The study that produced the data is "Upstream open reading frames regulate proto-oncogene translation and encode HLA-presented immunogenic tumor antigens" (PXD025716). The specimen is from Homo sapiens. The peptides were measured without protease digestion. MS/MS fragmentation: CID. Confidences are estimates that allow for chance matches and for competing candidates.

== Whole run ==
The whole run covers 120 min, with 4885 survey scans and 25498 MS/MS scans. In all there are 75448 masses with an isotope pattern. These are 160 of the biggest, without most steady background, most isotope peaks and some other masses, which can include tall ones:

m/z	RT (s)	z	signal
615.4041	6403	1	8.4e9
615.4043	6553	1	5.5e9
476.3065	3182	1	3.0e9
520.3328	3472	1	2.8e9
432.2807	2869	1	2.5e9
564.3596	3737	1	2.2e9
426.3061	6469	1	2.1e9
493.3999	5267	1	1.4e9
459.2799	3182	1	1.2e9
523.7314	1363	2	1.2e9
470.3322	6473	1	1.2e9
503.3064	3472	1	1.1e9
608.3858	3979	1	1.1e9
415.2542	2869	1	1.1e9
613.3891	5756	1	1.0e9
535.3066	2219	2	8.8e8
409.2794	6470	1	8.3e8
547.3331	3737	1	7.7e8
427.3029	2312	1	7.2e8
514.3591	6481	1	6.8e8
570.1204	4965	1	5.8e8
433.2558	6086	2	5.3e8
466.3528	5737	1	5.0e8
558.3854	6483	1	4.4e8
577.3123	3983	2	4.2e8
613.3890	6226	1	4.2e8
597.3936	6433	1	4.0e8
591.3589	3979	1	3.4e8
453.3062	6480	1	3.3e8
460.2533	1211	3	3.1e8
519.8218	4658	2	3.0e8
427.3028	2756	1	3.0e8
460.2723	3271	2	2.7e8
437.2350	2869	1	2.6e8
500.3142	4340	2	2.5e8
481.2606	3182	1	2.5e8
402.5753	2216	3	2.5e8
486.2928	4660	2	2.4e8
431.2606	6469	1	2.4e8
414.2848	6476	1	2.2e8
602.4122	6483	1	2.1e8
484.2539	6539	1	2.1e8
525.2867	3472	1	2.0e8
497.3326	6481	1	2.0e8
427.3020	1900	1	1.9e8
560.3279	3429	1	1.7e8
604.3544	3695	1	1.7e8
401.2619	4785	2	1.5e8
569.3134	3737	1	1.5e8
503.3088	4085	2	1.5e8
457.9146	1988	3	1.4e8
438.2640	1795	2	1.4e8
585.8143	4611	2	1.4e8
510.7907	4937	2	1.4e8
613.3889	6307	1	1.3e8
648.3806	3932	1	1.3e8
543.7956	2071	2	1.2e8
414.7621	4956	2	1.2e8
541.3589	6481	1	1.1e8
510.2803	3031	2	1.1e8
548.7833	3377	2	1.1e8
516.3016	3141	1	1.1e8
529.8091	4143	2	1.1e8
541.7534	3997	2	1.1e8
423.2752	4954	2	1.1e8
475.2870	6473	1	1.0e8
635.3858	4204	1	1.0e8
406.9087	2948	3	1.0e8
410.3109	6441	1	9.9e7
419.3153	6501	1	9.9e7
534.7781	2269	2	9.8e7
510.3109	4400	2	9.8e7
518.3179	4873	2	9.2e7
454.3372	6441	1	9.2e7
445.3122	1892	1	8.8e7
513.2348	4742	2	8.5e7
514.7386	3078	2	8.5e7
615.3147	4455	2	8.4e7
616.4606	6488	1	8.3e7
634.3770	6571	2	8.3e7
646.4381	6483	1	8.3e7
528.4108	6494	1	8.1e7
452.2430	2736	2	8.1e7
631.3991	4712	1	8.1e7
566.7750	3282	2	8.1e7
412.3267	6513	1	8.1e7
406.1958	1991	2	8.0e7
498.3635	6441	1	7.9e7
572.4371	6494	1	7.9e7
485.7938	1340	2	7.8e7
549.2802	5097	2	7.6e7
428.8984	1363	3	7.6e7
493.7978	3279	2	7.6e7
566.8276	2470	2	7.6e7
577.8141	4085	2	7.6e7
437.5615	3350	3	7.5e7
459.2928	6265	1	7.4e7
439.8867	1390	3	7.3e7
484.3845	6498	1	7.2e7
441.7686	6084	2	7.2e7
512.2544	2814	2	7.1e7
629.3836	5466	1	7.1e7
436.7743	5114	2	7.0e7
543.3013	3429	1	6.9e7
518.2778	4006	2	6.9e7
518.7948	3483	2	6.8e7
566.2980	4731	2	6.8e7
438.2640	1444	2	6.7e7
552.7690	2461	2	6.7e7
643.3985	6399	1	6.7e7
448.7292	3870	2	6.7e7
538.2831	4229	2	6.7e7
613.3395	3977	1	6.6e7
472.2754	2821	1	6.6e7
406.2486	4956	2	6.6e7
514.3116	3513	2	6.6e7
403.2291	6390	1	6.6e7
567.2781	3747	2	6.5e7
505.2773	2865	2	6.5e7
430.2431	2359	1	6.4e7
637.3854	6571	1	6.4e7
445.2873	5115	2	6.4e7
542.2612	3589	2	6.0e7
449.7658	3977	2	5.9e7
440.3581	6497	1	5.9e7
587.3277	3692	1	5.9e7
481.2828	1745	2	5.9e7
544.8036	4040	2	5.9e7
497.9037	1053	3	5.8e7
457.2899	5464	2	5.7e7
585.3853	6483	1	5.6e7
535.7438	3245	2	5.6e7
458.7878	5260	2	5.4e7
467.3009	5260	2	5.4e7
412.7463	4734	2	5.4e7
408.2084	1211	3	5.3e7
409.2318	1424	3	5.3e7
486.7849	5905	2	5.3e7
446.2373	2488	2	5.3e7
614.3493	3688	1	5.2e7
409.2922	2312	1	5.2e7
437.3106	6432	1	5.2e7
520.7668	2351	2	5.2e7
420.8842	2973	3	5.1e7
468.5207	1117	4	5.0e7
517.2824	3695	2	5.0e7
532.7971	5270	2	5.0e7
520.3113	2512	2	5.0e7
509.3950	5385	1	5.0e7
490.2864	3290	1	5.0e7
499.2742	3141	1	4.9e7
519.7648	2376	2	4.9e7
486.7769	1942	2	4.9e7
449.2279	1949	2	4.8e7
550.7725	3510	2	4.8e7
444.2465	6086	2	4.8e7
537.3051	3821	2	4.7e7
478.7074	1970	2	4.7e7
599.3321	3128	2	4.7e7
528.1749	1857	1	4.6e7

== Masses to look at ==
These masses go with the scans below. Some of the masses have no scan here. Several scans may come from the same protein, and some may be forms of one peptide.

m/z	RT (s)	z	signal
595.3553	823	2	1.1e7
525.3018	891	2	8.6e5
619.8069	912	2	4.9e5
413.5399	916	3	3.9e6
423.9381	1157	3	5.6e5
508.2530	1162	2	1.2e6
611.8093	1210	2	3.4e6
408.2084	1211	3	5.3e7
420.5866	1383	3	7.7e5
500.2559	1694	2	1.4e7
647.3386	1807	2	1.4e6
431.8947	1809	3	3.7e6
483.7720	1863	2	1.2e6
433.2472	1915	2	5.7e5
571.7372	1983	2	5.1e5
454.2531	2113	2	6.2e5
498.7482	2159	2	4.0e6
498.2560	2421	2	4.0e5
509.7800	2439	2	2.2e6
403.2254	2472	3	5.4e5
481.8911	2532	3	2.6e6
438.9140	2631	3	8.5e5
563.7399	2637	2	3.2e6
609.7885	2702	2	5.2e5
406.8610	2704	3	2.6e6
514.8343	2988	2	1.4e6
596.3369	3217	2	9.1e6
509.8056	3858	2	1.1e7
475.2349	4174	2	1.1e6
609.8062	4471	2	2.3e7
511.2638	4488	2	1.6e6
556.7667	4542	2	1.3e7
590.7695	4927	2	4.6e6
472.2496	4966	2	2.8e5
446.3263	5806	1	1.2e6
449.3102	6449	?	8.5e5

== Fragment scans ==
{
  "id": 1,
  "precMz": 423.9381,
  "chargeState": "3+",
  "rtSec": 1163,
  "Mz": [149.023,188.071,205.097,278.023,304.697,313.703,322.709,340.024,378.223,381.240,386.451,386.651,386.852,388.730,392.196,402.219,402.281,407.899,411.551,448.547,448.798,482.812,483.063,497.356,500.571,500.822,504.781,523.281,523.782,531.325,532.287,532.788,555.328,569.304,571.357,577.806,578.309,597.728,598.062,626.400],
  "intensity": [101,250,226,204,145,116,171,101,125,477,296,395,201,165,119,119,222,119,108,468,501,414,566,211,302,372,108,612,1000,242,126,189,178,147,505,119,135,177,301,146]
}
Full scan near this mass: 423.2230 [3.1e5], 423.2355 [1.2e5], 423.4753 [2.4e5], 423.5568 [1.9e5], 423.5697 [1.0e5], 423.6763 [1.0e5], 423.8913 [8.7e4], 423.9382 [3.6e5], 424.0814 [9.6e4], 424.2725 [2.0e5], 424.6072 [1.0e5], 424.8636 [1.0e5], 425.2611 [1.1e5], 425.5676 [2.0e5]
Fragment assignments: {"402.281": "y3 +VRK", "531.325": "y4 +E", "322.709": "y5^2 +L", "497.356": "b4", "626.400": "b5 +E", "313.703": "b5^2", "378.223": "y6-H2O^2", "304.697": "b5-H2O^2"}
Top hit: LRVKELEVRK (90%)
From: NADH dehydrogenase [ubiquinone] 1 beta subcomplex subunit 5, mitochondrial (NDUFB5, O43674)

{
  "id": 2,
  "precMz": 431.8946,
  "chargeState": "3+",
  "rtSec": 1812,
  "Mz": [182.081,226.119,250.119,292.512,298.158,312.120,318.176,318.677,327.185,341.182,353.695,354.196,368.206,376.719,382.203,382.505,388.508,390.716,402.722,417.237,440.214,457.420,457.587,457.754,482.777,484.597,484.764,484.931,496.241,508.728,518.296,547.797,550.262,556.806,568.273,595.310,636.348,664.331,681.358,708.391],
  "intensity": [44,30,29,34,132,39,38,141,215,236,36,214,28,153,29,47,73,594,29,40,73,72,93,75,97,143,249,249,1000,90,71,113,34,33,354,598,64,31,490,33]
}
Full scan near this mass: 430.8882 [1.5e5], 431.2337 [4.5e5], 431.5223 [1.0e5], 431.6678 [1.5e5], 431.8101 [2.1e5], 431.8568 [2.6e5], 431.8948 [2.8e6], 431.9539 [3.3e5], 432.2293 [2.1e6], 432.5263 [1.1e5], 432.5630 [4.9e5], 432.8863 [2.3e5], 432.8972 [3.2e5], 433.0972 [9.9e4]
Fragment assignments: {"182.081": "y1 +Y", "496.241": "y4 +DKA", "595.310": "y5 +V", "298.158": "y5^2", "708.391": "y6 +L", "482.777": "y8^2 +KQ", "518.296": "y9^2 +A", "556.806": "b10^2", "312.120": "b3-H2O", "440.214": "b4-H2O", "568.273": "b5-H2O", "681.358": "b6-H2O", "341.182": "b6-H2O^2", "390.716": "b7-H2O^2", "547.797": "b10-H2O^2"}
Top hit: EEAKQLVDKAY (99%)
From: Myeloperoxidase (MPO, P05164)

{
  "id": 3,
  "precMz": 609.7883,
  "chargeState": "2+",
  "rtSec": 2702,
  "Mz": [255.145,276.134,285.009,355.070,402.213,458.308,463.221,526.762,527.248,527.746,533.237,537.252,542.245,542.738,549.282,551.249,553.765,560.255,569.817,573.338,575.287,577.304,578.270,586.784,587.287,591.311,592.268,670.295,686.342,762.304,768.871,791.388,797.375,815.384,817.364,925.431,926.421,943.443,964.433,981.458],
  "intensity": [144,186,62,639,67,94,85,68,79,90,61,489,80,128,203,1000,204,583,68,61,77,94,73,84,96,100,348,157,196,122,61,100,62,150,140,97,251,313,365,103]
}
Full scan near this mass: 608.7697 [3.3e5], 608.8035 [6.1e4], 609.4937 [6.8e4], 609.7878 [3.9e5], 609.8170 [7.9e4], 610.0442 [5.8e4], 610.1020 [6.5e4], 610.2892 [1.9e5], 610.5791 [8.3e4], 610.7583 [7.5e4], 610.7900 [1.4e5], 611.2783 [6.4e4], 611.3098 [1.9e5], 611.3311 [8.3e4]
Fragment assignments: {"255.145": "y2 +HV", "402.213": "y3 +F", "549.282": "y4 +F", "686.342": "y5 +H", "815.384": "y6 +E", "943.443": "y7 +Q", "276.134": "b2 +FQ", "533.237": "b4 +QE", "670.295": "b5 +H", "817.364": "b6 +F", "964.433": "b7 +F", "551.249": "b8^2 +H", "797.375": "y6-H2O", "925.431": "y7-H2O", "926.421": "y7-NH3", "463.221": "y7-H2O^2", "527.248": "y8-H2O^2", "527.746": "y8-NH3^2", "542.245": "b8-H2O^2", "542.738": "b8-NH3^2"}
Top hit: FQQEHFFHV (99%)
From: Neutrophil collagenase (MMP8, P22894)

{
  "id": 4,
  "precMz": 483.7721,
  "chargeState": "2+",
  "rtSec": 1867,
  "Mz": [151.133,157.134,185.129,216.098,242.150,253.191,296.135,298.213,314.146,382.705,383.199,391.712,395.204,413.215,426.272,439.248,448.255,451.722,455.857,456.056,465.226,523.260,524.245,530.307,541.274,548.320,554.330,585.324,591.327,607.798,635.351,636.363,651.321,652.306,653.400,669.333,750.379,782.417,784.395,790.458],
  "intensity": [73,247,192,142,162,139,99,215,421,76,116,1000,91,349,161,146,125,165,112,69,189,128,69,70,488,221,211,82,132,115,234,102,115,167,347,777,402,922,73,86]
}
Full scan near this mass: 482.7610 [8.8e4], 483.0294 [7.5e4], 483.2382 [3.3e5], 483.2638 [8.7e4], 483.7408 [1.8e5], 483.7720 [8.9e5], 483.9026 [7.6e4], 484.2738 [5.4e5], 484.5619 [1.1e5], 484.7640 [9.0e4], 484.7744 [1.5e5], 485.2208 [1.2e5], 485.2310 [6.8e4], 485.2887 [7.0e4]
Fragment assignments: {"314.146": "y3 +HSA", "413.215": "y4 +V", "541.274": "y5 +Q", "669.333": "y6 +Q", "782.417": "y7 +L", "391.712": "y7^2", "448.255": "y8^2 +L", "185.129": "b2 +AL", "298.213": "b3 +L", "426.272": "b4 +Q", "554.330": "b5 +Q", "653.400": "b6 +V", "790.458": "b7 +H", "439.248": "b8^2 +S", "296.135": "y3-H2O", "395.204": "y4-H2O", "523.260": "y5-H2O", "524.245": "y5-NH3", "651.321": "y6-H2O", "652.306": "y6-NH3", "382.705": "y7-H2O^2", "383.199": "y7-NH3^2", "157.134": "a2", "242.150": "int LQ"}
Top hit: ALLQQVHSA (99%)
From: Proline and serine-rich protein 1 (PROSER1, Q86XN7)

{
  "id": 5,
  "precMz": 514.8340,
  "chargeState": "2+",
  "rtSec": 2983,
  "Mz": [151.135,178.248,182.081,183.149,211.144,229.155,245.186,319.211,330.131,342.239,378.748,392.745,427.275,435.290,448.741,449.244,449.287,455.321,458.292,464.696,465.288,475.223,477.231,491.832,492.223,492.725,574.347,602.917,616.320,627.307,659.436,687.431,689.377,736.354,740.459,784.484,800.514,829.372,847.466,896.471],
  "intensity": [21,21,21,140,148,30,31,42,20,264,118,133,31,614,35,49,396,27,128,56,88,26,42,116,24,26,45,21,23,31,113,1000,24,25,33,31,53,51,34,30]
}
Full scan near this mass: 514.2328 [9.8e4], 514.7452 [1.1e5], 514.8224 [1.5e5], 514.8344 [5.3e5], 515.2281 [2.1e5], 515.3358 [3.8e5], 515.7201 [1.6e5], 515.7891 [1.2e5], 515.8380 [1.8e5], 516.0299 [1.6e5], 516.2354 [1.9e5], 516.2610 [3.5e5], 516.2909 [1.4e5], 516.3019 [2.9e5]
Fragment assignments: {"245.186": "y2 +LI", "342.239": "y3 +P", "455.321": "y4 +I", "427.275": "b4", "574.347": "b5 +F", "687.431": "b6 +I", "784.484": "b7 +P", "392.745": "b7^2", "449.287": "b8^2 +L", "659.436": "a6", "183.149": "int IP-CO", "211.144": "int IP"}
Top hit: ARAKFIPLI (99%)
From: RNA polymerase I-specific transcription initiation factor RRN3 (RRN3, Q9NYV6)

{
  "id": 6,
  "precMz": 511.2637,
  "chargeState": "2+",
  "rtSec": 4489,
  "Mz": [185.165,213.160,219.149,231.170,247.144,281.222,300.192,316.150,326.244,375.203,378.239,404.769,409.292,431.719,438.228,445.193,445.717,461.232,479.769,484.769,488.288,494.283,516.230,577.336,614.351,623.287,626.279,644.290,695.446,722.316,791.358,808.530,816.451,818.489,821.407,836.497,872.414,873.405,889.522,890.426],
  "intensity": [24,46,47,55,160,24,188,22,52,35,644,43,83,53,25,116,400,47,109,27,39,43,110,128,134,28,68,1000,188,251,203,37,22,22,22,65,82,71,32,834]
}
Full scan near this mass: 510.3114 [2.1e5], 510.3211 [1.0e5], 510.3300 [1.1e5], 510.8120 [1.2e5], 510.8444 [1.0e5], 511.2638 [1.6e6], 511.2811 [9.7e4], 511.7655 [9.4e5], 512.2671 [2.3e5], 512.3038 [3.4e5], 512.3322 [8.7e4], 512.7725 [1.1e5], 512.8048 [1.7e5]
Fragment assignments: {"231.170": "y2 +VL", "378.239": "y3 +F", "577.336": "y5 +AQ", "821.407": "y7 +DE", "316.150": "b3 +SLD", "445.193": "b4 +E", "516.230": "b5 +A", "644.290": "b6 +Q", "791.358": "b7 +F", "890.426": "b8 +V", "213.160": "y2-H2O", "488.288": "y4-H2O", "626.279": "b6-H2O", "872.414": "b8-H2O", "873.405": "b8-NH3", "219.149": "int FV-CO", "247.144": "int FV", "375.203": "int QFV"}
Top hit: SLDEAQFVL (99%)
From: Rho GTPase-activating protein 30 (ARHGAP30, Q7Z6I6)

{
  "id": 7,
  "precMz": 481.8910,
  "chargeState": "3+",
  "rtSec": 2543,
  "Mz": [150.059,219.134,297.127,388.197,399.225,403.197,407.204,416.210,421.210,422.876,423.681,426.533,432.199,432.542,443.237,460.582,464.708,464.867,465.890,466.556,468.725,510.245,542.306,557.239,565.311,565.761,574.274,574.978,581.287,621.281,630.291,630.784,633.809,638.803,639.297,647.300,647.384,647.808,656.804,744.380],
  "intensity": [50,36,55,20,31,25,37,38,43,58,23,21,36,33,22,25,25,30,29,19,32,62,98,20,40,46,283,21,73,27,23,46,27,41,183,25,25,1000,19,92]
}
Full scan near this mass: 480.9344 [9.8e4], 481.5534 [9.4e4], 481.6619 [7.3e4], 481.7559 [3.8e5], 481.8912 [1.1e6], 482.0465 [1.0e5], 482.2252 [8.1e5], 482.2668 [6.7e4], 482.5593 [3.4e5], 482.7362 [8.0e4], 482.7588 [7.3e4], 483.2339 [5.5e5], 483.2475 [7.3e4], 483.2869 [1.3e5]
Fragment assignments: {"150.059": "y1 +M", "297.127": "y2 +F", "581.287": "y4 +RQ", "621.281": "b4", "432.199": "b6^2 +NQ", "510.245": "b7^2 +R", "574.274": "b8^2 +Q", "647.808": "b9^2 +F", "423.681": "b6-NH3^2", "565.761": "b8-NH3^2", "638.803": "b9-H2O^2", "639.297": "b9-NH3^2"}
Top hit: WRYDNQRQFM (99%)
From: Neutrophil collagenase (MMP8, P22894)

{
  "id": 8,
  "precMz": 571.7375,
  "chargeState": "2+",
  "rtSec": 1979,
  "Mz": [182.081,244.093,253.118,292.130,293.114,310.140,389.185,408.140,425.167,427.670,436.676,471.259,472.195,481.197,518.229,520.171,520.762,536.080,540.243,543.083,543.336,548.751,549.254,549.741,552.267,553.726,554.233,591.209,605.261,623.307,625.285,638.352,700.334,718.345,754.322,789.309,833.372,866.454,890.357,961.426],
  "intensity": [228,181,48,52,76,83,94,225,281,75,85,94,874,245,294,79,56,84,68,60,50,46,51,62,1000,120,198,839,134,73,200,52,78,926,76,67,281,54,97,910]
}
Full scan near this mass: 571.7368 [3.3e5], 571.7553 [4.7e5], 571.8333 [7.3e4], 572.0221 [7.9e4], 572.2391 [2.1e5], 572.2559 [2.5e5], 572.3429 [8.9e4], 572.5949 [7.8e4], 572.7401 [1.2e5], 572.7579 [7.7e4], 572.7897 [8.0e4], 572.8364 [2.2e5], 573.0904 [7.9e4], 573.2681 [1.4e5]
Fragment assignments: {"182.081": "y1 +Y", "253.118": "y2 +A", "552.267": "y5 +PTT", "623.307": "y6 +A", "244.093": "b2 +NE", "520.171": "b4 +M[+15.9949]E", "591.209": "b5 +A", "789.309": "b7 +PT", "890.357": "b8 +T"}
Top hit: NEM[+15.9949]EAPTTAY (99%)
From: Hematopoietic lineage cell-specific protein (HCLS1, P14317)
Likely interfering peptide: KEMESIDQY [z=2] - y2 310.140, b3 389.185, y3 425.167, b4 518.229, b5 605.261, y5 625.285, b6 718.345, y6 754.322, b7 833.372, b8 961.426

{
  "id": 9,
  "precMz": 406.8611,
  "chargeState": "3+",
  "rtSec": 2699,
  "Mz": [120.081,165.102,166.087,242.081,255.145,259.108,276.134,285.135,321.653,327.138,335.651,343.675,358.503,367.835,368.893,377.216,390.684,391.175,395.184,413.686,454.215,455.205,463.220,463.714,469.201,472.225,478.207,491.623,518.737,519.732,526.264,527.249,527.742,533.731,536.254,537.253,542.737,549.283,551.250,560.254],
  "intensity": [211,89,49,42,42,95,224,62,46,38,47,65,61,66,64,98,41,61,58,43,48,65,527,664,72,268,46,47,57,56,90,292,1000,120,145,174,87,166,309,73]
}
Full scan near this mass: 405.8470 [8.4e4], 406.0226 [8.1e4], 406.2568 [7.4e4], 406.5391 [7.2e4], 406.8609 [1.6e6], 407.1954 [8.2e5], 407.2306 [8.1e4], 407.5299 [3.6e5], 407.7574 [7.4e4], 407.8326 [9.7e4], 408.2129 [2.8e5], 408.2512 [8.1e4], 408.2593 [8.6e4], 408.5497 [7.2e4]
The same neutral mass as scan 3, in a different charge state and at about the same time. Shared peaks include that scan's b2, b8^2, y2 and y4.
Fragment assignments: {"255.145": "y2 +HV", "549.283": "y4 +FF", "343.675": "y5^2 +H", "472.225": "y7^2 +QE", "536.254": "y8^2 +Q", "276.134": "b2 +FQ", "335.651": "b5^2 +QEH", "551.250": "b8^2 +FFH", "463.220": "y7-H2O^2", "463.714": "y7-NH3^2", "527.249": "y8-H2O^2", "527.742": "y8-NH3^2", "259.108": "b2-NH3", "327.138": "b5-NH3^2", "542.737": "b8-NH3^2", "285.135": "int HF", "120.081": "immonium F"}
Top hit: FQQEHFFHV (99%)
From: Neutrophil collagenase (MMP8, P22894)

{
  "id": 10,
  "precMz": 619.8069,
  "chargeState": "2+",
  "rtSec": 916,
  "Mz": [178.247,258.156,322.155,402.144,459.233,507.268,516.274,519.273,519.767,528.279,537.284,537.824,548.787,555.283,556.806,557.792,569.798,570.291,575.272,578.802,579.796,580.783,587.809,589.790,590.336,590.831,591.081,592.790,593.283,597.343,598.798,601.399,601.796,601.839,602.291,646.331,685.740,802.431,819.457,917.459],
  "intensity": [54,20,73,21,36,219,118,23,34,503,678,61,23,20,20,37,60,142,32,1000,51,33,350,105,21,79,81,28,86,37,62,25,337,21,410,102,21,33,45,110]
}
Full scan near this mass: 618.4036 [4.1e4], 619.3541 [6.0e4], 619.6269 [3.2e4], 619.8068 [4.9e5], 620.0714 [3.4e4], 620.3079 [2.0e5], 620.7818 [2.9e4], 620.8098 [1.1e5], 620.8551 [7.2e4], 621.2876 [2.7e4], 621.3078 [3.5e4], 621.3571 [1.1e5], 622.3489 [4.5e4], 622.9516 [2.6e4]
Fragment assignments: {"322.155": "y2 +RM[+15.9949]", "593.283": "y4 +RD", "646.331": "b6", "802.431": "b7 +R", "917.459": "b8 +D", "459.233": "b8^2", "537.284": "b9^2 +R", "258.156": "y2-CH4SO", "575.272": "y4-H2O", "528.279": "b9-H2O^2", "587.809": "precursor-CH4SO^2"}
Top hit: GRFGVERDRM[+15.9949] (90%)
From: Hematopoietic lineage cell-specific protein (HCLS1, P14317)

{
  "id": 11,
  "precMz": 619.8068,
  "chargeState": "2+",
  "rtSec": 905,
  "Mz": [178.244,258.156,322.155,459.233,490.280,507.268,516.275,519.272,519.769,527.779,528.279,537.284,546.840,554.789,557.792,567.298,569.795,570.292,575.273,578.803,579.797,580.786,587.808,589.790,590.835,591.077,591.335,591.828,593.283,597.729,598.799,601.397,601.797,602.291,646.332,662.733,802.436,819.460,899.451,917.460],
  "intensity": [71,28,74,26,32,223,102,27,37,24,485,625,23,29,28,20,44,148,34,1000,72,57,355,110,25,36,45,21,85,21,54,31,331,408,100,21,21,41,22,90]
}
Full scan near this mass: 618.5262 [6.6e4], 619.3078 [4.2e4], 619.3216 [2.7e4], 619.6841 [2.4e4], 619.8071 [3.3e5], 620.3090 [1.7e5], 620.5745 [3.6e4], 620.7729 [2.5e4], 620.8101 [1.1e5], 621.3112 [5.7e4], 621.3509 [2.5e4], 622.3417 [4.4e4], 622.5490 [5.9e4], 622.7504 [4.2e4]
The same precursor as scan 10 and at about the same time. Recurring here: scan 10's b6, b7, b8, b8^2, b9^2, y2 and y4.
Fragment assignments: {"322.155": "y2 +RM[+15.9949]", "593.283": "y4 +RD", "646.332": "b6", "802.436": "b7 +R", "917.460": "b8 +D", "459.233": "b8^2", "537.284": "b9^2 +R", "258.156": "y2-CH4SO", "575.273": "y4-H2O", "899.451": "b8-H2O", "528.279": "b9-H2O^2", "587.808": "precursor-CH4SO^2"}
Top hit: GRFGVERDRM[+15.9949] (90%)
From: Hematopoietic lineage cell-specific protein (HCLS1, P14317)

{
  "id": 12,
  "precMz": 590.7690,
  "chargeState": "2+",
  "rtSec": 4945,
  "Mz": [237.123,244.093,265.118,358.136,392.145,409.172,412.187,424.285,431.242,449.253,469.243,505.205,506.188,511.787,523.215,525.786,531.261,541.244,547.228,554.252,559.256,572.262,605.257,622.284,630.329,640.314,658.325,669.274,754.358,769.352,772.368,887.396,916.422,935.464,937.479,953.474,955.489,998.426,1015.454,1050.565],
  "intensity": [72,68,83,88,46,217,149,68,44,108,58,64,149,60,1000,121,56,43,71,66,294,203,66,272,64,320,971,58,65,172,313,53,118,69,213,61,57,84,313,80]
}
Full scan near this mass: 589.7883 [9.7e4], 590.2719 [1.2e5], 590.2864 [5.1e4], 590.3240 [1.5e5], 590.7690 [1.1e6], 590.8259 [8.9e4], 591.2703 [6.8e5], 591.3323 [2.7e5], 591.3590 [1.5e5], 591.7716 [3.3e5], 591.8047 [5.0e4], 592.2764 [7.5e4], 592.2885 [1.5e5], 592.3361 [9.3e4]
Fragment assignments: {"409.172": "y3 +DQF", "523.215": "y4 +N", "622.284": "y5 +V", "769.352": "y6 +F", "916.422": "y7 +F", "265.118": "b2 +TY", "412.187": "b3 +F", "559.256": "b4 +F", "658.325": "b5 +V", "772.368": "b6 +N", "887.396": "b7 +D", "1015.454": "b8 +Q", "392.145": "y3-NH3", "505.205": "y4-H2O", "506.188": "y4-NH3", "605.257": "y5-NH3", "541.244": "b4-H2O", "640.314": "b5-H2O", "754.358": "b6-H2O", "998.426": "b8-NH3", "237.123": "a2", "531.261": "a4", "630.329": "a5", "244.093": "int DQ", "358.136": "int NDQ"}
Top hit: TYFFVNDQF (99%)
From: Neutrophil collagenase (MMP8, P22894)

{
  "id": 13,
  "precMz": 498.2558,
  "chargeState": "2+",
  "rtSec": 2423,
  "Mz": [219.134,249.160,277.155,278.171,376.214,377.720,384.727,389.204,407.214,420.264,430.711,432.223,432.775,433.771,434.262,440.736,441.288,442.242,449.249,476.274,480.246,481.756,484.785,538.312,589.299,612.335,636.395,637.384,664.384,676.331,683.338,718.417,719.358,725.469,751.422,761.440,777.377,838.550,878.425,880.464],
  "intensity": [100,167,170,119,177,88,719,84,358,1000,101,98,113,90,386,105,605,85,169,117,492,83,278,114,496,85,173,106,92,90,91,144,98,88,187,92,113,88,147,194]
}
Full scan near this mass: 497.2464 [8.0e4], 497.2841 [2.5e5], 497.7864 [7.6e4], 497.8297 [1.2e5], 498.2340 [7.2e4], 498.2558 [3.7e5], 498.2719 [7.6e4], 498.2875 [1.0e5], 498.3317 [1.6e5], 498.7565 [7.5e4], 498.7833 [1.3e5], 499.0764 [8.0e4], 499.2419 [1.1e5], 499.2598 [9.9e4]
Fragment assignments: {"219.134": "y2 +TV", "407.214": "y4 +ST", "719.358": "y7 +PSQ", "277.155": "b2 +YL", "589.299": "b5 +PSQ", "676.331": "b6 +S", "777.377": "b7 +T", "878.425": "b8 +T", "389.204": "y4-H2O", "249.160": "a2"}
Top hit: YLPSQSTTV (99%)
From: Adhesion G protein-coupled receptor G3 (ADGRG3, Q86Y34)

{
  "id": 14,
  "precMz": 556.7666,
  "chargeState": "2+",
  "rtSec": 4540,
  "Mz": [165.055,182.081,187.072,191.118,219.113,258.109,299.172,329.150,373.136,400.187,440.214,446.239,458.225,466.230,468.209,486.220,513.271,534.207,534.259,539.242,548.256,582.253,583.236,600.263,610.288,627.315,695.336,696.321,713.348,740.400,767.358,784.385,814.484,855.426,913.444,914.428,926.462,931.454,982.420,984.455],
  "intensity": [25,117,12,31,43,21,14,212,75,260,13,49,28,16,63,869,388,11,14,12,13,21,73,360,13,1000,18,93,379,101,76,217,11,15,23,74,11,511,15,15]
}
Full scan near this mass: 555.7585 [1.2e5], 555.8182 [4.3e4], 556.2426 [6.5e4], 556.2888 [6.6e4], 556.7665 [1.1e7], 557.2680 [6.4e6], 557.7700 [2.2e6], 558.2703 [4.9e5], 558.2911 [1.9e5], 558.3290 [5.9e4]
Fragment assignments: {"182.081": "y1 +Y", "329.150": "y2 +F", "400.187": "y3 +A", "513.271": "y4 +I", "627.315": "y5 +N", "740.400": "y6 +I", "855.426": "y7 +D", "926.462": "y8 +A", "187.072": "b2 +GE", "258.109": "b3 +A", "373.136": "b4 +D", "486.220": "b5 +I", "600.263": "b6 +N", "713.348": "b7 +I", "784.385": "b8 +A", "931.454": "b9 +F", "610.288": "y5-NH3", "468.209": "b5-H2O", "582.253": "b6-H2O", "583.236": "b6-NH3", "695.336": "b7-H2O", "696.321": "b7-NH3", "767.358": "b8-NH3", "913.444": "b9-H2O", "914.428": "b9-NH3", "458.225": "a5", "548.256": "precursor-NH3^2", "191.118": "int AF-CO", "219.113": "int AF", "299.172": "int NIA", "446.239": "int NIAF"}
Top hit: GEADINIAFY (99%)
From: Neutrophil collagenase (MMP8, P22894)

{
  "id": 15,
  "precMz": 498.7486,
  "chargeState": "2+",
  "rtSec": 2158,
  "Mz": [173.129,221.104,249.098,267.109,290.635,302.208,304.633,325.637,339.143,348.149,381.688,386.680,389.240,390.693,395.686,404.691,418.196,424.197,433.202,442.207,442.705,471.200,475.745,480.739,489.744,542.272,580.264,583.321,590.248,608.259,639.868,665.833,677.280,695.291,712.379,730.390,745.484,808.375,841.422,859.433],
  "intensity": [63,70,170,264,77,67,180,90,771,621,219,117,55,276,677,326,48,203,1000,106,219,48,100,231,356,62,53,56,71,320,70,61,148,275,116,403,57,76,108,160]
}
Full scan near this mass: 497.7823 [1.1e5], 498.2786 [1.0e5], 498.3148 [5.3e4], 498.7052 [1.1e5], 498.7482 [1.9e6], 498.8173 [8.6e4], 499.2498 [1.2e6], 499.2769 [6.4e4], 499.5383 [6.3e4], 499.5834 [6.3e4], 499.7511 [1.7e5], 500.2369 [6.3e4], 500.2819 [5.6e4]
Fragment assignments: {"302.208": "y3 +LGL", "389.240": "y4 +S", "583.321": "y6 +GH", "730.390": "y7 +F", "859.433": "y8 +E", "267.109": "b2 +HE", "471.200": "b4 +FG", "608.259": "b5 +H", "304.633": "b5^2", "695.291": "b6 +S", "348.149": "b6^2", "808.375": "b7 +L", "404.691": "b7^2", "433.202": "b8^2 +G", "712.379": "y7-H2O", "841.422": "y8-H2O", "249.098": "b2-H2O", "590.248": "b5-H2O", "677.280": "b6-H2O", "339.143": "b6-H2O^2", "395.686": "b7-H2O^2", "424.197": "b8-H2O^2", "580.264": "a5", "489.744": "precursor-H2O^2"}
Top hit: HEFGHSLGL (99%)
From: Neutrophil collagenase (MMP8, P22894) (or a close relative)

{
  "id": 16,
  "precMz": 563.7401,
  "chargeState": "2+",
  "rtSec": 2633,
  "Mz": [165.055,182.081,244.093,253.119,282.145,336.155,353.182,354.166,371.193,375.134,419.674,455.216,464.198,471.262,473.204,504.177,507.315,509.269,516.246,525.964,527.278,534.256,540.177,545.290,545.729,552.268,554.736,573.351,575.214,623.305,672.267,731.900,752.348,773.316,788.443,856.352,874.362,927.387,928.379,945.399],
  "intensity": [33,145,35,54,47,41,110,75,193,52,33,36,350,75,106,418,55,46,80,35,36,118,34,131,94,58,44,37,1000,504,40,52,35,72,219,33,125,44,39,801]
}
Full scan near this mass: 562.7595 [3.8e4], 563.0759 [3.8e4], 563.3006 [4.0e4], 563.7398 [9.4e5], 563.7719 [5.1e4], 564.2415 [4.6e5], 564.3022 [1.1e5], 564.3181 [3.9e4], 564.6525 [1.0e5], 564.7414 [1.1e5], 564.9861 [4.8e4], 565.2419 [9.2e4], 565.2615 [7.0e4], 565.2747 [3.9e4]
Against scan 8, this peptide measures about 15.99 Da lighter. Recurring here: scan 8's b2, y1, y2, y5 and y6. Shifted by that mass: that scan's b4 to 504.177, b5 to 575.214, b7 to 773.316, b8 to 874.362.
Fragment assignments: {"182.081": "y1 +Y", "253.119": "y2 +A", "354.166": "y3 +T", "455.216": "y4 +T", "552.268": "y5 +P", "623.305": "y6 +A", "752.348": "y7 +E", "244.093": "b2 +NE", "375.134": "b3 +M", "504.177": "b4 +E", "575.214": "b5 +A", "672.267": "b6 +P", "773.316": "b7 +T", "874.362": "b8 +T", "945.399": "b9 +A", "336.155": "y3-H2O", "534.256": "y5-H2O", "856.352": "b8-H2O", "927.387": "b9-H2O", "928.379": "b9-NH3", "554.736": "precursor-H2O^2", "371.193": "int APTT"}
Top hit: NEMEAPTTAY (99%)
From: Hematopoietic lineage cell-specific protein (HCLS1, P14317)

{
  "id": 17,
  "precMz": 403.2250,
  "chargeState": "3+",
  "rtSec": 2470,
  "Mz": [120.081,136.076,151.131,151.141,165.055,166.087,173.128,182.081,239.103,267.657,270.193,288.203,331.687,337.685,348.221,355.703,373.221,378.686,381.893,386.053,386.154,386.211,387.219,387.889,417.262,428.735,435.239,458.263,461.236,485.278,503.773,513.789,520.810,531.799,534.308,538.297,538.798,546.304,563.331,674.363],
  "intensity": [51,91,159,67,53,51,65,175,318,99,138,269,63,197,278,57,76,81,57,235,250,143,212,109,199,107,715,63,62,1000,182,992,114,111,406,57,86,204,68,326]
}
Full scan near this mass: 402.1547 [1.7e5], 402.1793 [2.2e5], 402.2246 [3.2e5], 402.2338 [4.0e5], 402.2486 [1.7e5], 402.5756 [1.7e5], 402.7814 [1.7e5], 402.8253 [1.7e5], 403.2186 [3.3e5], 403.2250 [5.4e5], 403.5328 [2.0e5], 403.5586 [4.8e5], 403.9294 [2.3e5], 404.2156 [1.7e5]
Fragment assignments: {"288.203": "y2 +RI", "435.239": "y3 +M[+15.9949]", "534.308": "y4 +V", "267.657": "y4^2", "331.687": "y5^2 +Q", "270.193": "b2 +RL", "417.262": "b3 +F", "546.304": "b4 +E", "674.363": "b5 +Q", "337.685": "b5^2", "387.219": "b6^2 +V", "381.893": "precursor-CH4SO^3", "120.081": "immonium F"}
Top hit: RLFEQVM[+15.9949]RI (99%)
From: Myeloperoxidase (MPO, P05164)

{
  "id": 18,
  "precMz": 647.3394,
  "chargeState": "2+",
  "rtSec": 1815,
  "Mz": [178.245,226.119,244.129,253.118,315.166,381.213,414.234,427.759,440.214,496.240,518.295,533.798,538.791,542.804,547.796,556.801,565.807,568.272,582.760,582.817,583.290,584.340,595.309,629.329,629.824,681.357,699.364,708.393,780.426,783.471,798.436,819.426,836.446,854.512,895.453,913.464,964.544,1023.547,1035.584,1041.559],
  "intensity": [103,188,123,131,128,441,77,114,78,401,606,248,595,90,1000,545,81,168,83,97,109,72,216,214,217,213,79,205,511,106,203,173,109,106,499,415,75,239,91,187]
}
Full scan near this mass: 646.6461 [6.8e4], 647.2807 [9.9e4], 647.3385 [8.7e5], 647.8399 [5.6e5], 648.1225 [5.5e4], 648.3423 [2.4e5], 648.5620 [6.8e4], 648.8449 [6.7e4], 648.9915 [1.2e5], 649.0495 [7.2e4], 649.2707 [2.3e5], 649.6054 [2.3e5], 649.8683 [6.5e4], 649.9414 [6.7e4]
Same neutral mass as scan 2, at another charge and at about the same time. Recurring here: scan 2's b10^2, y4, y5, y6 and y9^2.
Fragment assignments: {"253.118": "y2 +AY", "381.213": "y3 +K", "496.240": "y4 +D", "595.309": "y5 +V", "708.393": "y6 +L", "836.446": "y7 +Q", "964.544": "y8 +K", "1035.584": "y9 +A", "518.295": "y9^2", "582.817": "y10^2 +E", "699.364": "b6", "798.436": "b7 +V", "913.464": "b8 +D", "1041.559": "b9 +K", "556.801": "b10^2 +A", "819.426": "y7-NH3", "440.214": "b4-H2O", "568.272": "b5-H2O", "681.357": "b6-H2O", "780.426": "b7-H2O", "895.453": "b8-H2O", "1023.547": "b9-H2O", "547.796": "b10-H2O^2", "244.129": "int DK", "315.166": "int DKA", "414.234": "int VDKA"}
Top hit: EEAKQLVDKAY (99%)
From: Myeloperoxidase (MPO, P05164)

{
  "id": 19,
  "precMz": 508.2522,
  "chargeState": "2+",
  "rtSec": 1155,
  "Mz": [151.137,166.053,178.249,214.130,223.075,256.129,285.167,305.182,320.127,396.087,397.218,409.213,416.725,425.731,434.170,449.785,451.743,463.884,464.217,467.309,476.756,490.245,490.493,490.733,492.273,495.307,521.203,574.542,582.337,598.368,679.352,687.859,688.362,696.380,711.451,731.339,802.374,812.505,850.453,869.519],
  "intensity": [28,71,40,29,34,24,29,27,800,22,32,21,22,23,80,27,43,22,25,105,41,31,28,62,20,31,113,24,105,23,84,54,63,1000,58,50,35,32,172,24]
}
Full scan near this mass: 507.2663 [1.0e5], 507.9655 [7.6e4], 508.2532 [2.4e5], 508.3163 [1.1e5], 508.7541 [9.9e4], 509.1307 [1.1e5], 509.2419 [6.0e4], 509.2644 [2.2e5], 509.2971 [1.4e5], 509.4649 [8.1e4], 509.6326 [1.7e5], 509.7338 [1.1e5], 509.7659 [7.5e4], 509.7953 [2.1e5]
Fragment assignments: {"166.053": "y1 +M[+15.9949]", "223.075": "y2 +G", "320.127": "y3 +P", "434.170": "y4 +N", "521.203": "y5 +S", "731.339": "y7 +PI", "802.374": "y8 +A", "214.130": "b2 +GR", "285.167": "b3 +A", "495.307": "b5 +PI", "582.337": "b6 +S", "696.380": "b7 +N", "397.218": "b8^2 +P", "850.453": "b9 +G", "425.731": "b9^2", "256.129": "y3-CH4SO", "679.352": "b7-NH3", "416.725": "b9-H2O^2", "467.309": "a5"}
Top hit: GRAPISNPGM[+15.9949] (99%)
From: Replication protein A 32 kDa subunit (RPA2, P15927)

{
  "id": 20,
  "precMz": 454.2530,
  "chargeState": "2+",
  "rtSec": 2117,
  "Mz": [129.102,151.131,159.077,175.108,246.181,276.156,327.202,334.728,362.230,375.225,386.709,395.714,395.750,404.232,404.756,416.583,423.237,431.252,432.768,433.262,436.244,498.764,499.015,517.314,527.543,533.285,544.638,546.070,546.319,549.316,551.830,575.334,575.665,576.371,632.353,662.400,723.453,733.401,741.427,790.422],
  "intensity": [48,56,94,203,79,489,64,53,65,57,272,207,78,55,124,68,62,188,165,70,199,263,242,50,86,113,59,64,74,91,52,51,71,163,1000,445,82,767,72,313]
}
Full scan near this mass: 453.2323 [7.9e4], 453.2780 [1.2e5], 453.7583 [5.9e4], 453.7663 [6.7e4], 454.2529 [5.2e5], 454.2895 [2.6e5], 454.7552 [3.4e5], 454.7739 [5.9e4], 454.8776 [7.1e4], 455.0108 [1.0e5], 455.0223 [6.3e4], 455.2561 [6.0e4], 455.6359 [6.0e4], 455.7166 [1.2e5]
Fragment assignments: {"175.108": "y2 +GV", "276.156": "y3 +T", "375.225": "y4 +V", "533.285": "b5", "632.353": "b6 +V", "733.401": "b7 +T", "790.422": "b8 +G", "395.714": "b8^2", "386.709": "b8-H2O^2", "159.077": "int AS"}
Top hit: ARASFVTGV (99%)
From: Myeloperoxidase (MPO, P05164)

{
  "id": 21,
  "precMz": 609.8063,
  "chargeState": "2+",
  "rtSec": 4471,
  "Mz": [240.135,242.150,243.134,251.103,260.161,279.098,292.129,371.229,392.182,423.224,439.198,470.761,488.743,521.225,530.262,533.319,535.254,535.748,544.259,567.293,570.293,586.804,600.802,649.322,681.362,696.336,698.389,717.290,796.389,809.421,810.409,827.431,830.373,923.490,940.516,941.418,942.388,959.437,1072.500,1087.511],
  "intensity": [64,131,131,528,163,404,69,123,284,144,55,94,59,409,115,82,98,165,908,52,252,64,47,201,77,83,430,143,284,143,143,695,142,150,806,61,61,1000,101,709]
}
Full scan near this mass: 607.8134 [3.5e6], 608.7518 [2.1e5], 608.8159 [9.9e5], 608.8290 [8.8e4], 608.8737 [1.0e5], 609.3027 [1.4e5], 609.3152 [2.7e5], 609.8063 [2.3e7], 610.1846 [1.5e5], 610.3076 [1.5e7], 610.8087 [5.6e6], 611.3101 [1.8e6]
Fragment assignments: {"260.161": "y2 +QL", "423.224": "y3 +Y", "570.293": "y4 +F", "698.389": "y5 +K", "827.431": "y6 +E", "940.516": "y7 +L", "470.761": "y7^2", "279.098": "b2 +DY", "392.182": "b3 +L", "521.225": "b4 +E", "649.322": "b5 +K", "796.389": "b6 +F", "1087.511": "b8 +YQ", "544.259": "b8^2", "242.150": "y2-H2O", "243.134": "y2-NH3", "681.362": "y5-NH3", "809.421": "y6-H2O", "810.409": "y6-NH3", "923.490": "y7-NH3", "535.254": "b8-H2O^2", "535.748": "b8-NH3^2", "251.103": "a2", "600.802": "precursor-H2O^2", "292.129": "int YQ", "371.229": "int LEK", "439.198": "int FYQ", "567.293": "int KFYQ"}
Top hit: DYLEKFYQL (99%)
From: Neutrophil collagenase (MMP8, P22894)

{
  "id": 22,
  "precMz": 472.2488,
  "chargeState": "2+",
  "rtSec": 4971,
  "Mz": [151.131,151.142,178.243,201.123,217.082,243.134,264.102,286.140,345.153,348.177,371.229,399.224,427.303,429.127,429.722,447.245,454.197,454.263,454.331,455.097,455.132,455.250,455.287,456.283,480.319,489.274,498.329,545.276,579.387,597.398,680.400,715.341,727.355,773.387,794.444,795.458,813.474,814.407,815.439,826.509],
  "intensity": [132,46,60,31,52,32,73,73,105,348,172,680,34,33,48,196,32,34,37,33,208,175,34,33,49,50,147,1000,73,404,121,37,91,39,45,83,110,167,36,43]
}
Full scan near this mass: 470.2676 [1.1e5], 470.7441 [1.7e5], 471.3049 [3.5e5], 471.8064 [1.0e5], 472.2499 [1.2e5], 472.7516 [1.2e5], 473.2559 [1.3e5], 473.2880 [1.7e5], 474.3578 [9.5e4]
Fragment assignments: {"264.102": "y2 +NM", "545.276": "y5 +PAL", "773.387": "y7 +DL", "286.140": "b3 +GLD", "399.224": "b4 +L", "680.400": "b7 +PAL", "794.444": "b8 +N", "371.229": "a4"}
Top hit: GLDLPALNM (99%)
From: Myeloperoxidase (MPO, P05164)
Likely interfering peptide: LLASIVSEL [z=2] - y3 348.177, y4 447.245, b5 498.329, b6 597.398, b8 813.474

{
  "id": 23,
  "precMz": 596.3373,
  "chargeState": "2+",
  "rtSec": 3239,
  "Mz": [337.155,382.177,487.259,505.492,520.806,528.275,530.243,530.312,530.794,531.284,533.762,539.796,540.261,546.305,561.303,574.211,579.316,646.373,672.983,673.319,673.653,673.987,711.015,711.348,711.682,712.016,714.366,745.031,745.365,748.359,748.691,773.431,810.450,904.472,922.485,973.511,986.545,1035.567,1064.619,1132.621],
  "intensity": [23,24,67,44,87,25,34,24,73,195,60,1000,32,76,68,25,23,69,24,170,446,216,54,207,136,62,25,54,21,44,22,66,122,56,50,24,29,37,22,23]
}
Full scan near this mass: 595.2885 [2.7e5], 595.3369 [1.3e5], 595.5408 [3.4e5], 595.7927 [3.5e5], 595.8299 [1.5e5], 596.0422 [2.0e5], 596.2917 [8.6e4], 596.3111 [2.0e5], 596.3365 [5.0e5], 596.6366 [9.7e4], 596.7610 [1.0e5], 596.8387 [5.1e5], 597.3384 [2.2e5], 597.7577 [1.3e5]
Fragment assignments: no ion series assigned
Top hit: unidentified

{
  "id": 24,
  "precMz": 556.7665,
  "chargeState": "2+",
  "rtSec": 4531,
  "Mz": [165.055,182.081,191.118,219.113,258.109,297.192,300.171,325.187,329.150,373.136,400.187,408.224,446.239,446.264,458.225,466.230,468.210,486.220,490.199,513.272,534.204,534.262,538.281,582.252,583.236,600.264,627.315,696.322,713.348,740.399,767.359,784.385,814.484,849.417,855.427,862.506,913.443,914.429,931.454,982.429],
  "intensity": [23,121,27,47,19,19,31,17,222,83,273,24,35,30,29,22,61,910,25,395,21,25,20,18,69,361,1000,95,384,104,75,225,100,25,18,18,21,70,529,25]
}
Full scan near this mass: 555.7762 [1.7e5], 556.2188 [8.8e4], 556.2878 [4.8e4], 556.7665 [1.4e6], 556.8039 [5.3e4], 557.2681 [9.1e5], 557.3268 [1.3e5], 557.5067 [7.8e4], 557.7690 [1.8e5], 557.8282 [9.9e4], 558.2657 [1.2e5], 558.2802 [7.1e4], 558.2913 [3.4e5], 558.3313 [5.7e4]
Same precursor as scan 14 and at about the same time. Shared peaks include that scan's b9, y1, y2, y3, y4, y5, y6 and y7.
Fragment assignments: {"182.081": "y1 +Y", "329.150": "y2 +F", "400.187": "y3 +A", "513.272": "y4 +I", "627.315": "y5 +N", "740.399": "y6 +I", "855.427": "y7 +D", "258.109": "b3 +GEA", "373.136": "b4 +D", "486.220": "b5 +I", "600.264": "b6 +N", "713.348": "b7 +I", "784.385": "b8 +A", "931.454": "b9 +F", "468.210": "b5-H2O", "582.252": "b6-H2O", "583.236": "b6-NH3", "696.322": "b7-NH3", "767.359": "b8-NH3", "913.443": "b9-H2O", "914.429": "b9-NH3", "458.225": "a5", "191.118": "int AF-CO", "219.113": "int AF", "446.239": "int NIAF"}
Top hit: GEADINIAFY (99%)
From: Neutrophil collagenase (MMP8, P22894)

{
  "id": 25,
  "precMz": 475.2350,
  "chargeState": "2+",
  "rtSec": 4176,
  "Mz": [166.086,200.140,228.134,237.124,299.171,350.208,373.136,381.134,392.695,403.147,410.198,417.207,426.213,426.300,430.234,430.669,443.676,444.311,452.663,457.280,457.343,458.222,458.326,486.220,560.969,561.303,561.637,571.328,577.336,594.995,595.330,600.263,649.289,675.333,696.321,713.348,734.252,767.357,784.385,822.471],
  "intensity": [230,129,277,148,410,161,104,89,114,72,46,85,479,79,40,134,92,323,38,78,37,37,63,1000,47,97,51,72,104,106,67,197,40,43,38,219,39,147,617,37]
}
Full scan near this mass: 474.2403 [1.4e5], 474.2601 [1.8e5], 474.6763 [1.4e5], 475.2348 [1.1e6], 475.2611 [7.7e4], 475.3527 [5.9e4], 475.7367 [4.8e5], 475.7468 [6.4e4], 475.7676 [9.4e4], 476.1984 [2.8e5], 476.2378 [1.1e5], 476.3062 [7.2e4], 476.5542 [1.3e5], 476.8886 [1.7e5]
Against scan 24, this peptide measures about 163.06 Da lighter. The peaks in common include scan 24's b4, b5, b6, b7 and b8. Shifted by that mass: that scan's y2 to 166.086 (y1 here), y3 to 237.124 (y2 here), y4 to 350.208 (y3 here), y6 to 577.336 (y5 here).
Fragment assignments: {"166.086": "y1 +F", "237.124": "y2 +A", "350.208": "y3 +I", "577.336": "y5 +IN", "373.136": "b4", "486.220": "b5 +I", "600.263": "b6 +N", "713.348": "b7 +I", "784.385": "b8 +A", "675.333": "y6-NH3", "696.321": "b7-NH3", "767.357": "b8-NH3", "458.222": "a5", "200.140": "int IN-CO", "228.134": "int IN", "299.171": "int NIA"}
Top hit: GEADINIAF (99%)
From: Neutrophil collagenase (MMP8, P22894)

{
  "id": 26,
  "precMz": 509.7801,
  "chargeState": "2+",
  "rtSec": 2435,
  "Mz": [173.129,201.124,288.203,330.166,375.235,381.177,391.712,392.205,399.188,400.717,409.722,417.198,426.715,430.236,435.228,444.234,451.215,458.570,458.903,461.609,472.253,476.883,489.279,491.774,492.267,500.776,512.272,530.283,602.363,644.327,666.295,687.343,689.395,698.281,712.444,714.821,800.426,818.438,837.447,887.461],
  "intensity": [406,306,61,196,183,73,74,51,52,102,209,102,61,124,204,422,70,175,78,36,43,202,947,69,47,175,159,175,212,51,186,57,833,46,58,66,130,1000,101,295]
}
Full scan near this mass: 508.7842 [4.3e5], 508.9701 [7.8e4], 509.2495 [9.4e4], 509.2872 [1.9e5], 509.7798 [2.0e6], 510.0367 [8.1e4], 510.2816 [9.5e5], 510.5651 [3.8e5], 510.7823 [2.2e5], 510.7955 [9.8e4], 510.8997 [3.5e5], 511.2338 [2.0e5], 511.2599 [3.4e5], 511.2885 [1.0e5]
Fragment assignments: {"288.203": "y2 +RL", "375.235": "y3 +S", "489.279": "y4 +N", "602.363": "y5 +I", "689.395": "y6 +S", "818.438": "y7 +E", "409.722": "y7^2", "201.124": "b2 +SL", "330.166": "b3 +E", "417.198": "b4 +S", "530.283": "b5 +I", "644.327": "b6 +N", "887.461": "b8 +SR", "444.234": "b8^2", "472.253": "y4-NH3", "800.426": "y7-H2O", "400.717": "y7-H2O^2", "399.188": "b4-H2O", "512.272": "b5-H2O", "435.228": "b8-H2O^2", "173.129": "a2", "500.776": "precursor-H2O^2"}
Top hit: SLESINSRL (99%)
From: Large ribosomal subunit protein eL30 (RPL30, P62888)

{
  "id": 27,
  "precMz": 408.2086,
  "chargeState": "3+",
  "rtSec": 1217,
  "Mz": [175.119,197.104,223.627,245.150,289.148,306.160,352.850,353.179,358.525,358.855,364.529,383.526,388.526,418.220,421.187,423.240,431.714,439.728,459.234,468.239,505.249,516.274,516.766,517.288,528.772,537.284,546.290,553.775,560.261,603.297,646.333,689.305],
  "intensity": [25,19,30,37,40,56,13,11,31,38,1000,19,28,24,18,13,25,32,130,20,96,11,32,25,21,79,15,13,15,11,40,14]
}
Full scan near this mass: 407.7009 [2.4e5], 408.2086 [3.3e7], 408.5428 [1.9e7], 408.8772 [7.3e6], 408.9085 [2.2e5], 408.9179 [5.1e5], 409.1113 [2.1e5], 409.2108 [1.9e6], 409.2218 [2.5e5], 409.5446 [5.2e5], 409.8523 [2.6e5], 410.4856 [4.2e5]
Against scan 11, this peptide measures about 16.00 Da lighter. Recurring here: that scan's b6, b8^2 and b9^2. Shifted by that mass: that scan's y2 to 306.160.
Fragment assignments: {"306.160": "y2 +RM", "421.187": "y3 +D", "289.148": "y4^2 +R", "431.714": "y7^2 +GVE", "505.249": "y8^2 +F", "418.220": "b4", "517.288": "b5 +V", "646.333": "b6 +E", "459.234": "b8^2 +RD", "537.284": "b9^2 +R", "560.261": "y4-NH3", "689.305": "y5-NH3", "197.104": "b2-NH3", "528.772": "b9-NH3^2"}
Top hit: GRFGVERDRM (99%)
From: Hematopoietic lineage cell-specific protein (HCLS1, P14317)

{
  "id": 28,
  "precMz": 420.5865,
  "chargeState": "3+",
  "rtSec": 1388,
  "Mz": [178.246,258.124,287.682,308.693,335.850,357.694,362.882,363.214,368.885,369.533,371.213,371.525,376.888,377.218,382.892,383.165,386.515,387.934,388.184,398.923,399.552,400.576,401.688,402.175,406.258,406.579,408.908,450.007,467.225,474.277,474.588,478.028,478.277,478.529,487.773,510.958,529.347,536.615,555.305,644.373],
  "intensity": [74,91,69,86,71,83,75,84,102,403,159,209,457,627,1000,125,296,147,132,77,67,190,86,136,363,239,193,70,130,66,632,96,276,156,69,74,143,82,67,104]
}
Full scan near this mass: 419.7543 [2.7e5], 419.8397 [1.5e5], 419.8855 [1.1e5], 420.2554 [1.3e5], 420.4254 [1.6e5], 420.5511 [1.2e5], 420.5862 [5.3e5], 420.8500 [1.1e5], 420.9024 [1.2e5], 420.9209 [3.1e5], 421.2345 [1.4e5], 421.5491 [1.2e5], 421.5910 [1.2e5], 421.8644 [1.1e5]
Fragment assignments: {"529.347": "y4", "644.373": "y5 +D", "474.277": "y7^2 +FR", "308.693": "b4^2", "357.694": "b5-NH3^2"}
Top hit: RRFRDQIRL (90%)
From: Basement membrane-specific heparan sulfate proteoglycan core protein (HSPG2, P98160)

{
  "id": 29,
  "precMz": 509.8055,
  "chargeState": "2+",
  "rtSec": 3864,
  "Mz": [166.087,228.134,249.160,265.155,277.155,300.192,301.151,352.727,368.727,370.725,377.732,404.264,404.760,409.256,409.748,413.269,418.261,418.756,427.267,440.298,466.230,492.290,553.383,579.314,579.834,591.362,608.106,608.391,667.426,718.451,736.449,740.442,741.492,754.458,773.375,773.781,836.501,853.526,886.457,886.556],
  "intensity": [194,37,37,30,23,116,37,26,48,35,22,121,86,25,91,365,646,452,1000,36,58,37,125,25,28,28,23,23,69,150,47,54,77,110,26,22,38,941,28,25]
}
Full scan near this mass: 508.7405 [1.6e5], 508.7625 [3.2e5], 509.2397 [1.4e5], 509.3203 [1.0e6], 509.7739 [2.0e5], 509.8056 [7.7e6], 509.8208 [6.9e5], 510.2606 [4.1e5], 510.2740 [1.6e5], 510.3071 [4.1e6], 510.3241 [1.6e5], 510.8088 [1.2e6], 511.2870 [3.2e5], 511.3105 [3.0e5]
Fragment assignments: {"166.087": "y1 +F", "265.155": "y2 +V", "466.230": "y4 +NS", "579.314": "y5 +I", "440.298": "b4", "553.383": "b5 +I", "667.426": "b6 +N", "754.458": "b7 +S", "377.732": "b7^2", "853.526": "b8 +V", "427.267": "b8^2", "736.449": "b7-H2O", "368.727": "b7-H2O^2", "836.501": "b8-NH3", "418.261": "b8-H2O^2", "418.756": "b8-NH3^2", "228.134": "int IN", "301.151": "int NSV"}
Top hit: GRLLINSVF (99%)
From: Protein Aster-A (GRAMD1A, Q96CP6)

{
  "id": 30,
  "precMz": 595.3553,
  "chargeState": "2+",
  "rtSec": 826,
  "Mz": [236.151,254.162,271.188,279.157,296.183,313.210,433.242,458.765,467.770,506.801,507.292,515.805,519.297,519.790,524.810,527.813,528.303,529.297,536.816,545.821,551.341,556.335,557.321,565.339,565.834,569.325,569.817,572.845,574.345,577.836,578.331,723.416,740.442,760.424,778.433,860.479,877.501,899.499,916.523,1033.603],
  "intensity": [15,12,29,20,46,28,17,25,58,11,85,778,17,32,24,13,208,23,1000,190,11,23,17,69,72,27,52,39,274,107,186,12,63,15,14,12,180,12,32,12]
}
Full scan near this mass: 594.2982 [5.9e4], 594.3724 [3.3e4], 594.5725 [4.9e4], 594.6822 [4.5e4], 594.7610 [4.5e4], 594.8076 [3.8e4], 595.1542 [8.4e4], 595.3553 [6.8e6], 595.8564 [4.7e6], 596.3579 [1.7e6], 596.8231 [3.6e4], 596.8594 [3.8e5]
Fragment assignments: {"740.442": "y6", "877.501": "y7 +H", "1033.603": "y8 +R", "313.210": "b2 +RR", "916.523": "b7", "458.765": "b7^2", "536.816": "b8^2 +R", "723.416": "y6-NH3", "860.479": "y7-NH3", "296.183": "b2-NH3", "433.242": "b3-NH3", "899.499": "b7-NH3", "527.813": "b8-H2O^2", "528.303": "b8-NH3^2"}
Top hit: RRHPQLQRV (99%)
From: Neutrophil collagenase (MMP8, P22894)

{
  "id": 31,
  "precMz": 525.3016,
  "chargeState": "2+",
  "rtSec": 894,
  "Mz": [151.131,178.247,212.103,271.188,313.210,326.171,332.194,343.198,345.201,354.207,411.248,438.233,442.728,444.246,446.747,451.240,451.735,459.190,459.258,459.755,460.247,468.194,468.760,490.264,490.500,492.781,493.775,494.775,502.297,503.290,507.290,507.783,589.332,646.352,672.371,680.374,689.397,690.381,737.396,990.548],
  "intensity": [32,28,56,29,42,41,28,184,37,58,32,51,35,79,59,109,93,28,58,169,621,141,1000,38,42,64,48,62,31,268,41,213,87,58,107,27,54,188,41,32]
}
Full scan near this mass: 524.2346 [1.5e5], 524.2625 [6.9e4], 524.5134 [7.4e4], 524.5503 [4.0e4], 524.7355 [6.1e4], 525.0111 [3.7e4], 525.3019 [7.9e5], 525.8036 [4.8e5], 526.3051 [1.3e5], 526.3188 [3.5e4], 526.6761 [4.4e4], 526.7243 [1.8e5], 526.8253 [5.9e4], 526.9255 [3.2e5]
Fragment assignments: {"343.198": "y3 +PNL", "444.246": "y4 +T", "680.374": "y6 +HV", "737.396": "y7 +G", "313.210": "b2 +RR", "507.290": "b4 +GH", "354.207": "b6^2 +VT", "459.755": "b8^2 +PN", "326.171": "y3-NH3", "490.264": "b4-NH3", "589.332": "b5-NH3", "689.397": "b6-H2O", "690.381": "b6-NH3", "345.201": "b6-H2O^2", "451.240": "b8-NH3^2"}
Top hit: RRGHVTPNL (99%)
From: Protein Aster-A (GRAMD1A, Q96CP6)

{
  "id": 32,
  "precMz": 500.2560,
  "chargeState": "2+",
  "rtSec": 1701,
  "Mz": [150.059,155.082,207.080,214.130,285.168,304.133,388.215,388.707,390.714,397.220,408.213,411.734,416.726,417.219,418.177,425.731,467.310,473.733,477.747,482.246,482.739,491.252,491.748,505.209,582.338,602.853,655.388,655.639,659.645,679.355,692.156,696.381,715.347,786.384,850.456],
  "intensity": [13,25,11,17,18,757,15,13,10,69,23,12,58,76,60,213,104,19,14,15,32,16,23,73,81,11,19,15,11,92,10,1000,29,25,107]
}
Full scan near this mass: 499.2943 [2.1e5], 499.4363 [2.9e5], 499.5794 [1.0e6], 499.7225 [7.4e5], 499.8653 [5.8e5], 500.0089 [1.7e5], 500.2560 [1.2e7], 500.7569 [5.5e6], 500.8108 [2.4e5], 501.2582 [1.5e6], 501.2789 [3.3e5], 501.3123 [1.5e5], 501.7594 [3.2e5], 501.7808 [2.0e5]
Relative to scan 19, this peptide measures about 15.99 Da lighter. Shared peaks include scan 19's b2, b3, b6, b7, b8^2, b9 and b9^2. Shifted by that mass: that scan's y1 to 150.059, y2 to 207.080, y3 to 304.133, y4 to 418.177, y5 to 505.209.
Fragment assignments: {"150.059": "y1 +M", "207.080": "y2 +G", "304.133": "y3 +P", "418.177": "y4 +N", "505.209": "y5 +S", "715.347": "y7 +PI", "786.384": "y8 +A", "214.130": "b2 +GR", "285.168": "b3 +A", "582.338": "b6 +PIS", "696.381": "b7 +N", "397.220": "b8^2 +P", "850.456": "b9 +G", "425.731": "b9^2", "679.355": "b7-NH3", "388.215": "b8-H2O^2", "388.707": "b8-NH3^2", "416.726": "b9-H2O^2", "417.219": "b9-NH3^2", "491.252": "precursor-H2O^2", "491.748": "precursor-NH3^2", "155.082": "int PG"}
Top hit: GRAPISNPGM (99%)
From: Replication protein A 32 kDa subunit (RPA2, P15927)

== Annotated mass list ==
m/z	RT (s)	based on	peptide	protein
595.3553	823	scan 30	RRHPQLQRV	MMP8
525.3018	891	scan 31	RRGHVTPNL	GRAMD1A
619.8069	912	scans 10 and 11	GRFGVERDRM[+15.9949]	HCLS1
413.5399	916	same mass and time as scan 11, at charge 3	GRFGVERDRM[+15.9949]	HCLS1
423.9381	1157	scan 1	LRVKELEVRK	NDUFB5
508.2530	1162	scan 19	GRAPISNPGM[+15.9949]	RPA2
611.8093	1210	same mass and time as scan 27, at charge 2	GRFGVERDRM	HCLS1
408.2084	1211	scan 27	GRFGVERDRM	HCLS1
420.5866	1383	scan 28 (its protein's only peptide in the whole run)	RRFRDQIRL	HSPG2 (rests on one peptide)
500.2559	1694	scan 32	GRAPISNPGM	RPA2
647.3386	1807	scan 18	EEAKQLVDKAY	MPO
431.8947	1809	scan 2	EEAKQLVDKAY	MPO
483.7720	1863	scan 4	ALLQQVHSA	PROSER1
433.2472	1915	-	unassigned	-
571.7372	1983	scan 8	NEM[+15.9949]EAPTTAY	HCLS1
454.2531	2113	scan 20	ARASFVTGV	MPO
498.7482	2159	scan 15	HEFGHSLGL	MMP8 (or a close relative)
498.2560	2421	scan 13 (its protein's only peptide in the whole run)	YLPSQSTTV	ADGRG3 (rests on one peptide)
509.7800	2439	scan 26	SLESINSRL	RPL30
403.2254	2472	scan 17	RLFEQVM[+15.9949]RI	MPO
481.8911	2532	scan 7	WRYDNQRQFM	MMP8
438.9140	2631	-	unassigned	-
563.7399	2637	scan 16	NEMEAPTTAY	HCLS1
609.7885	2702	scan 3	FQQEHFFHV	MMP8
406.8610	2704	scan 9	FQQEHFFHV	MMP8
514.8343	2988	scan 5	ARAKFIPLI	RRN3
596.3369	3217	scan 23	unassigned	-
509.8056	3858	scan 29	GRLLINSVF	GRAMD1A
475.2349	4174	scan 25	GEADINIAF	MMP8
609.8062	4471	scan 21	DYLEKFYQL	MMP8
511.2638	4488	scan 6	SLDEAQFVL	ARHGAP30
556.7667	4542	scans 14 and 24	GEADINIAFY	MMP8
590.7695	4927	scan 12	TYFFVNDQF	MMP8
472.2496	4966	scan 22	GLDLPALNM	MPO
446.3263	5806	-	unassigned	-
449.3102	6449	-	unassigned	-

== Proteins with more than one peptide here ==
- Scans 2, 17, 18, 20 and 22: 4 peptides of Myeloperoxidase (MPO, P05164). These scans cover residues 67-77, 271-279 and 571-588 of its 745 residues.
- Scans 3, 7, 9, 12, 14, 15, 21, 24, 25 and 30: 8 peptides of Neutrophil collagenase (MMP8, P22894). These scans cover residues 35-43, 154-163, 217-225, 305-313, 387-405 and 428-436 of its 467 residues. 1 of the peptides could also come from a close relative.
- Scans 8, 10, 11, 16 and 27: 2 peptides of Hematopoietic lineage cell-specific protein (HCLS1, P14317). These scans cover residues 85-94 and 213-222 of its 486 residues.
- Scans 29 and 31: 2 peptides of Protein Aster-A (GRAMD1A, Q96CP6). These scans cover residues 272-280 and 368-376 of its 724 residues.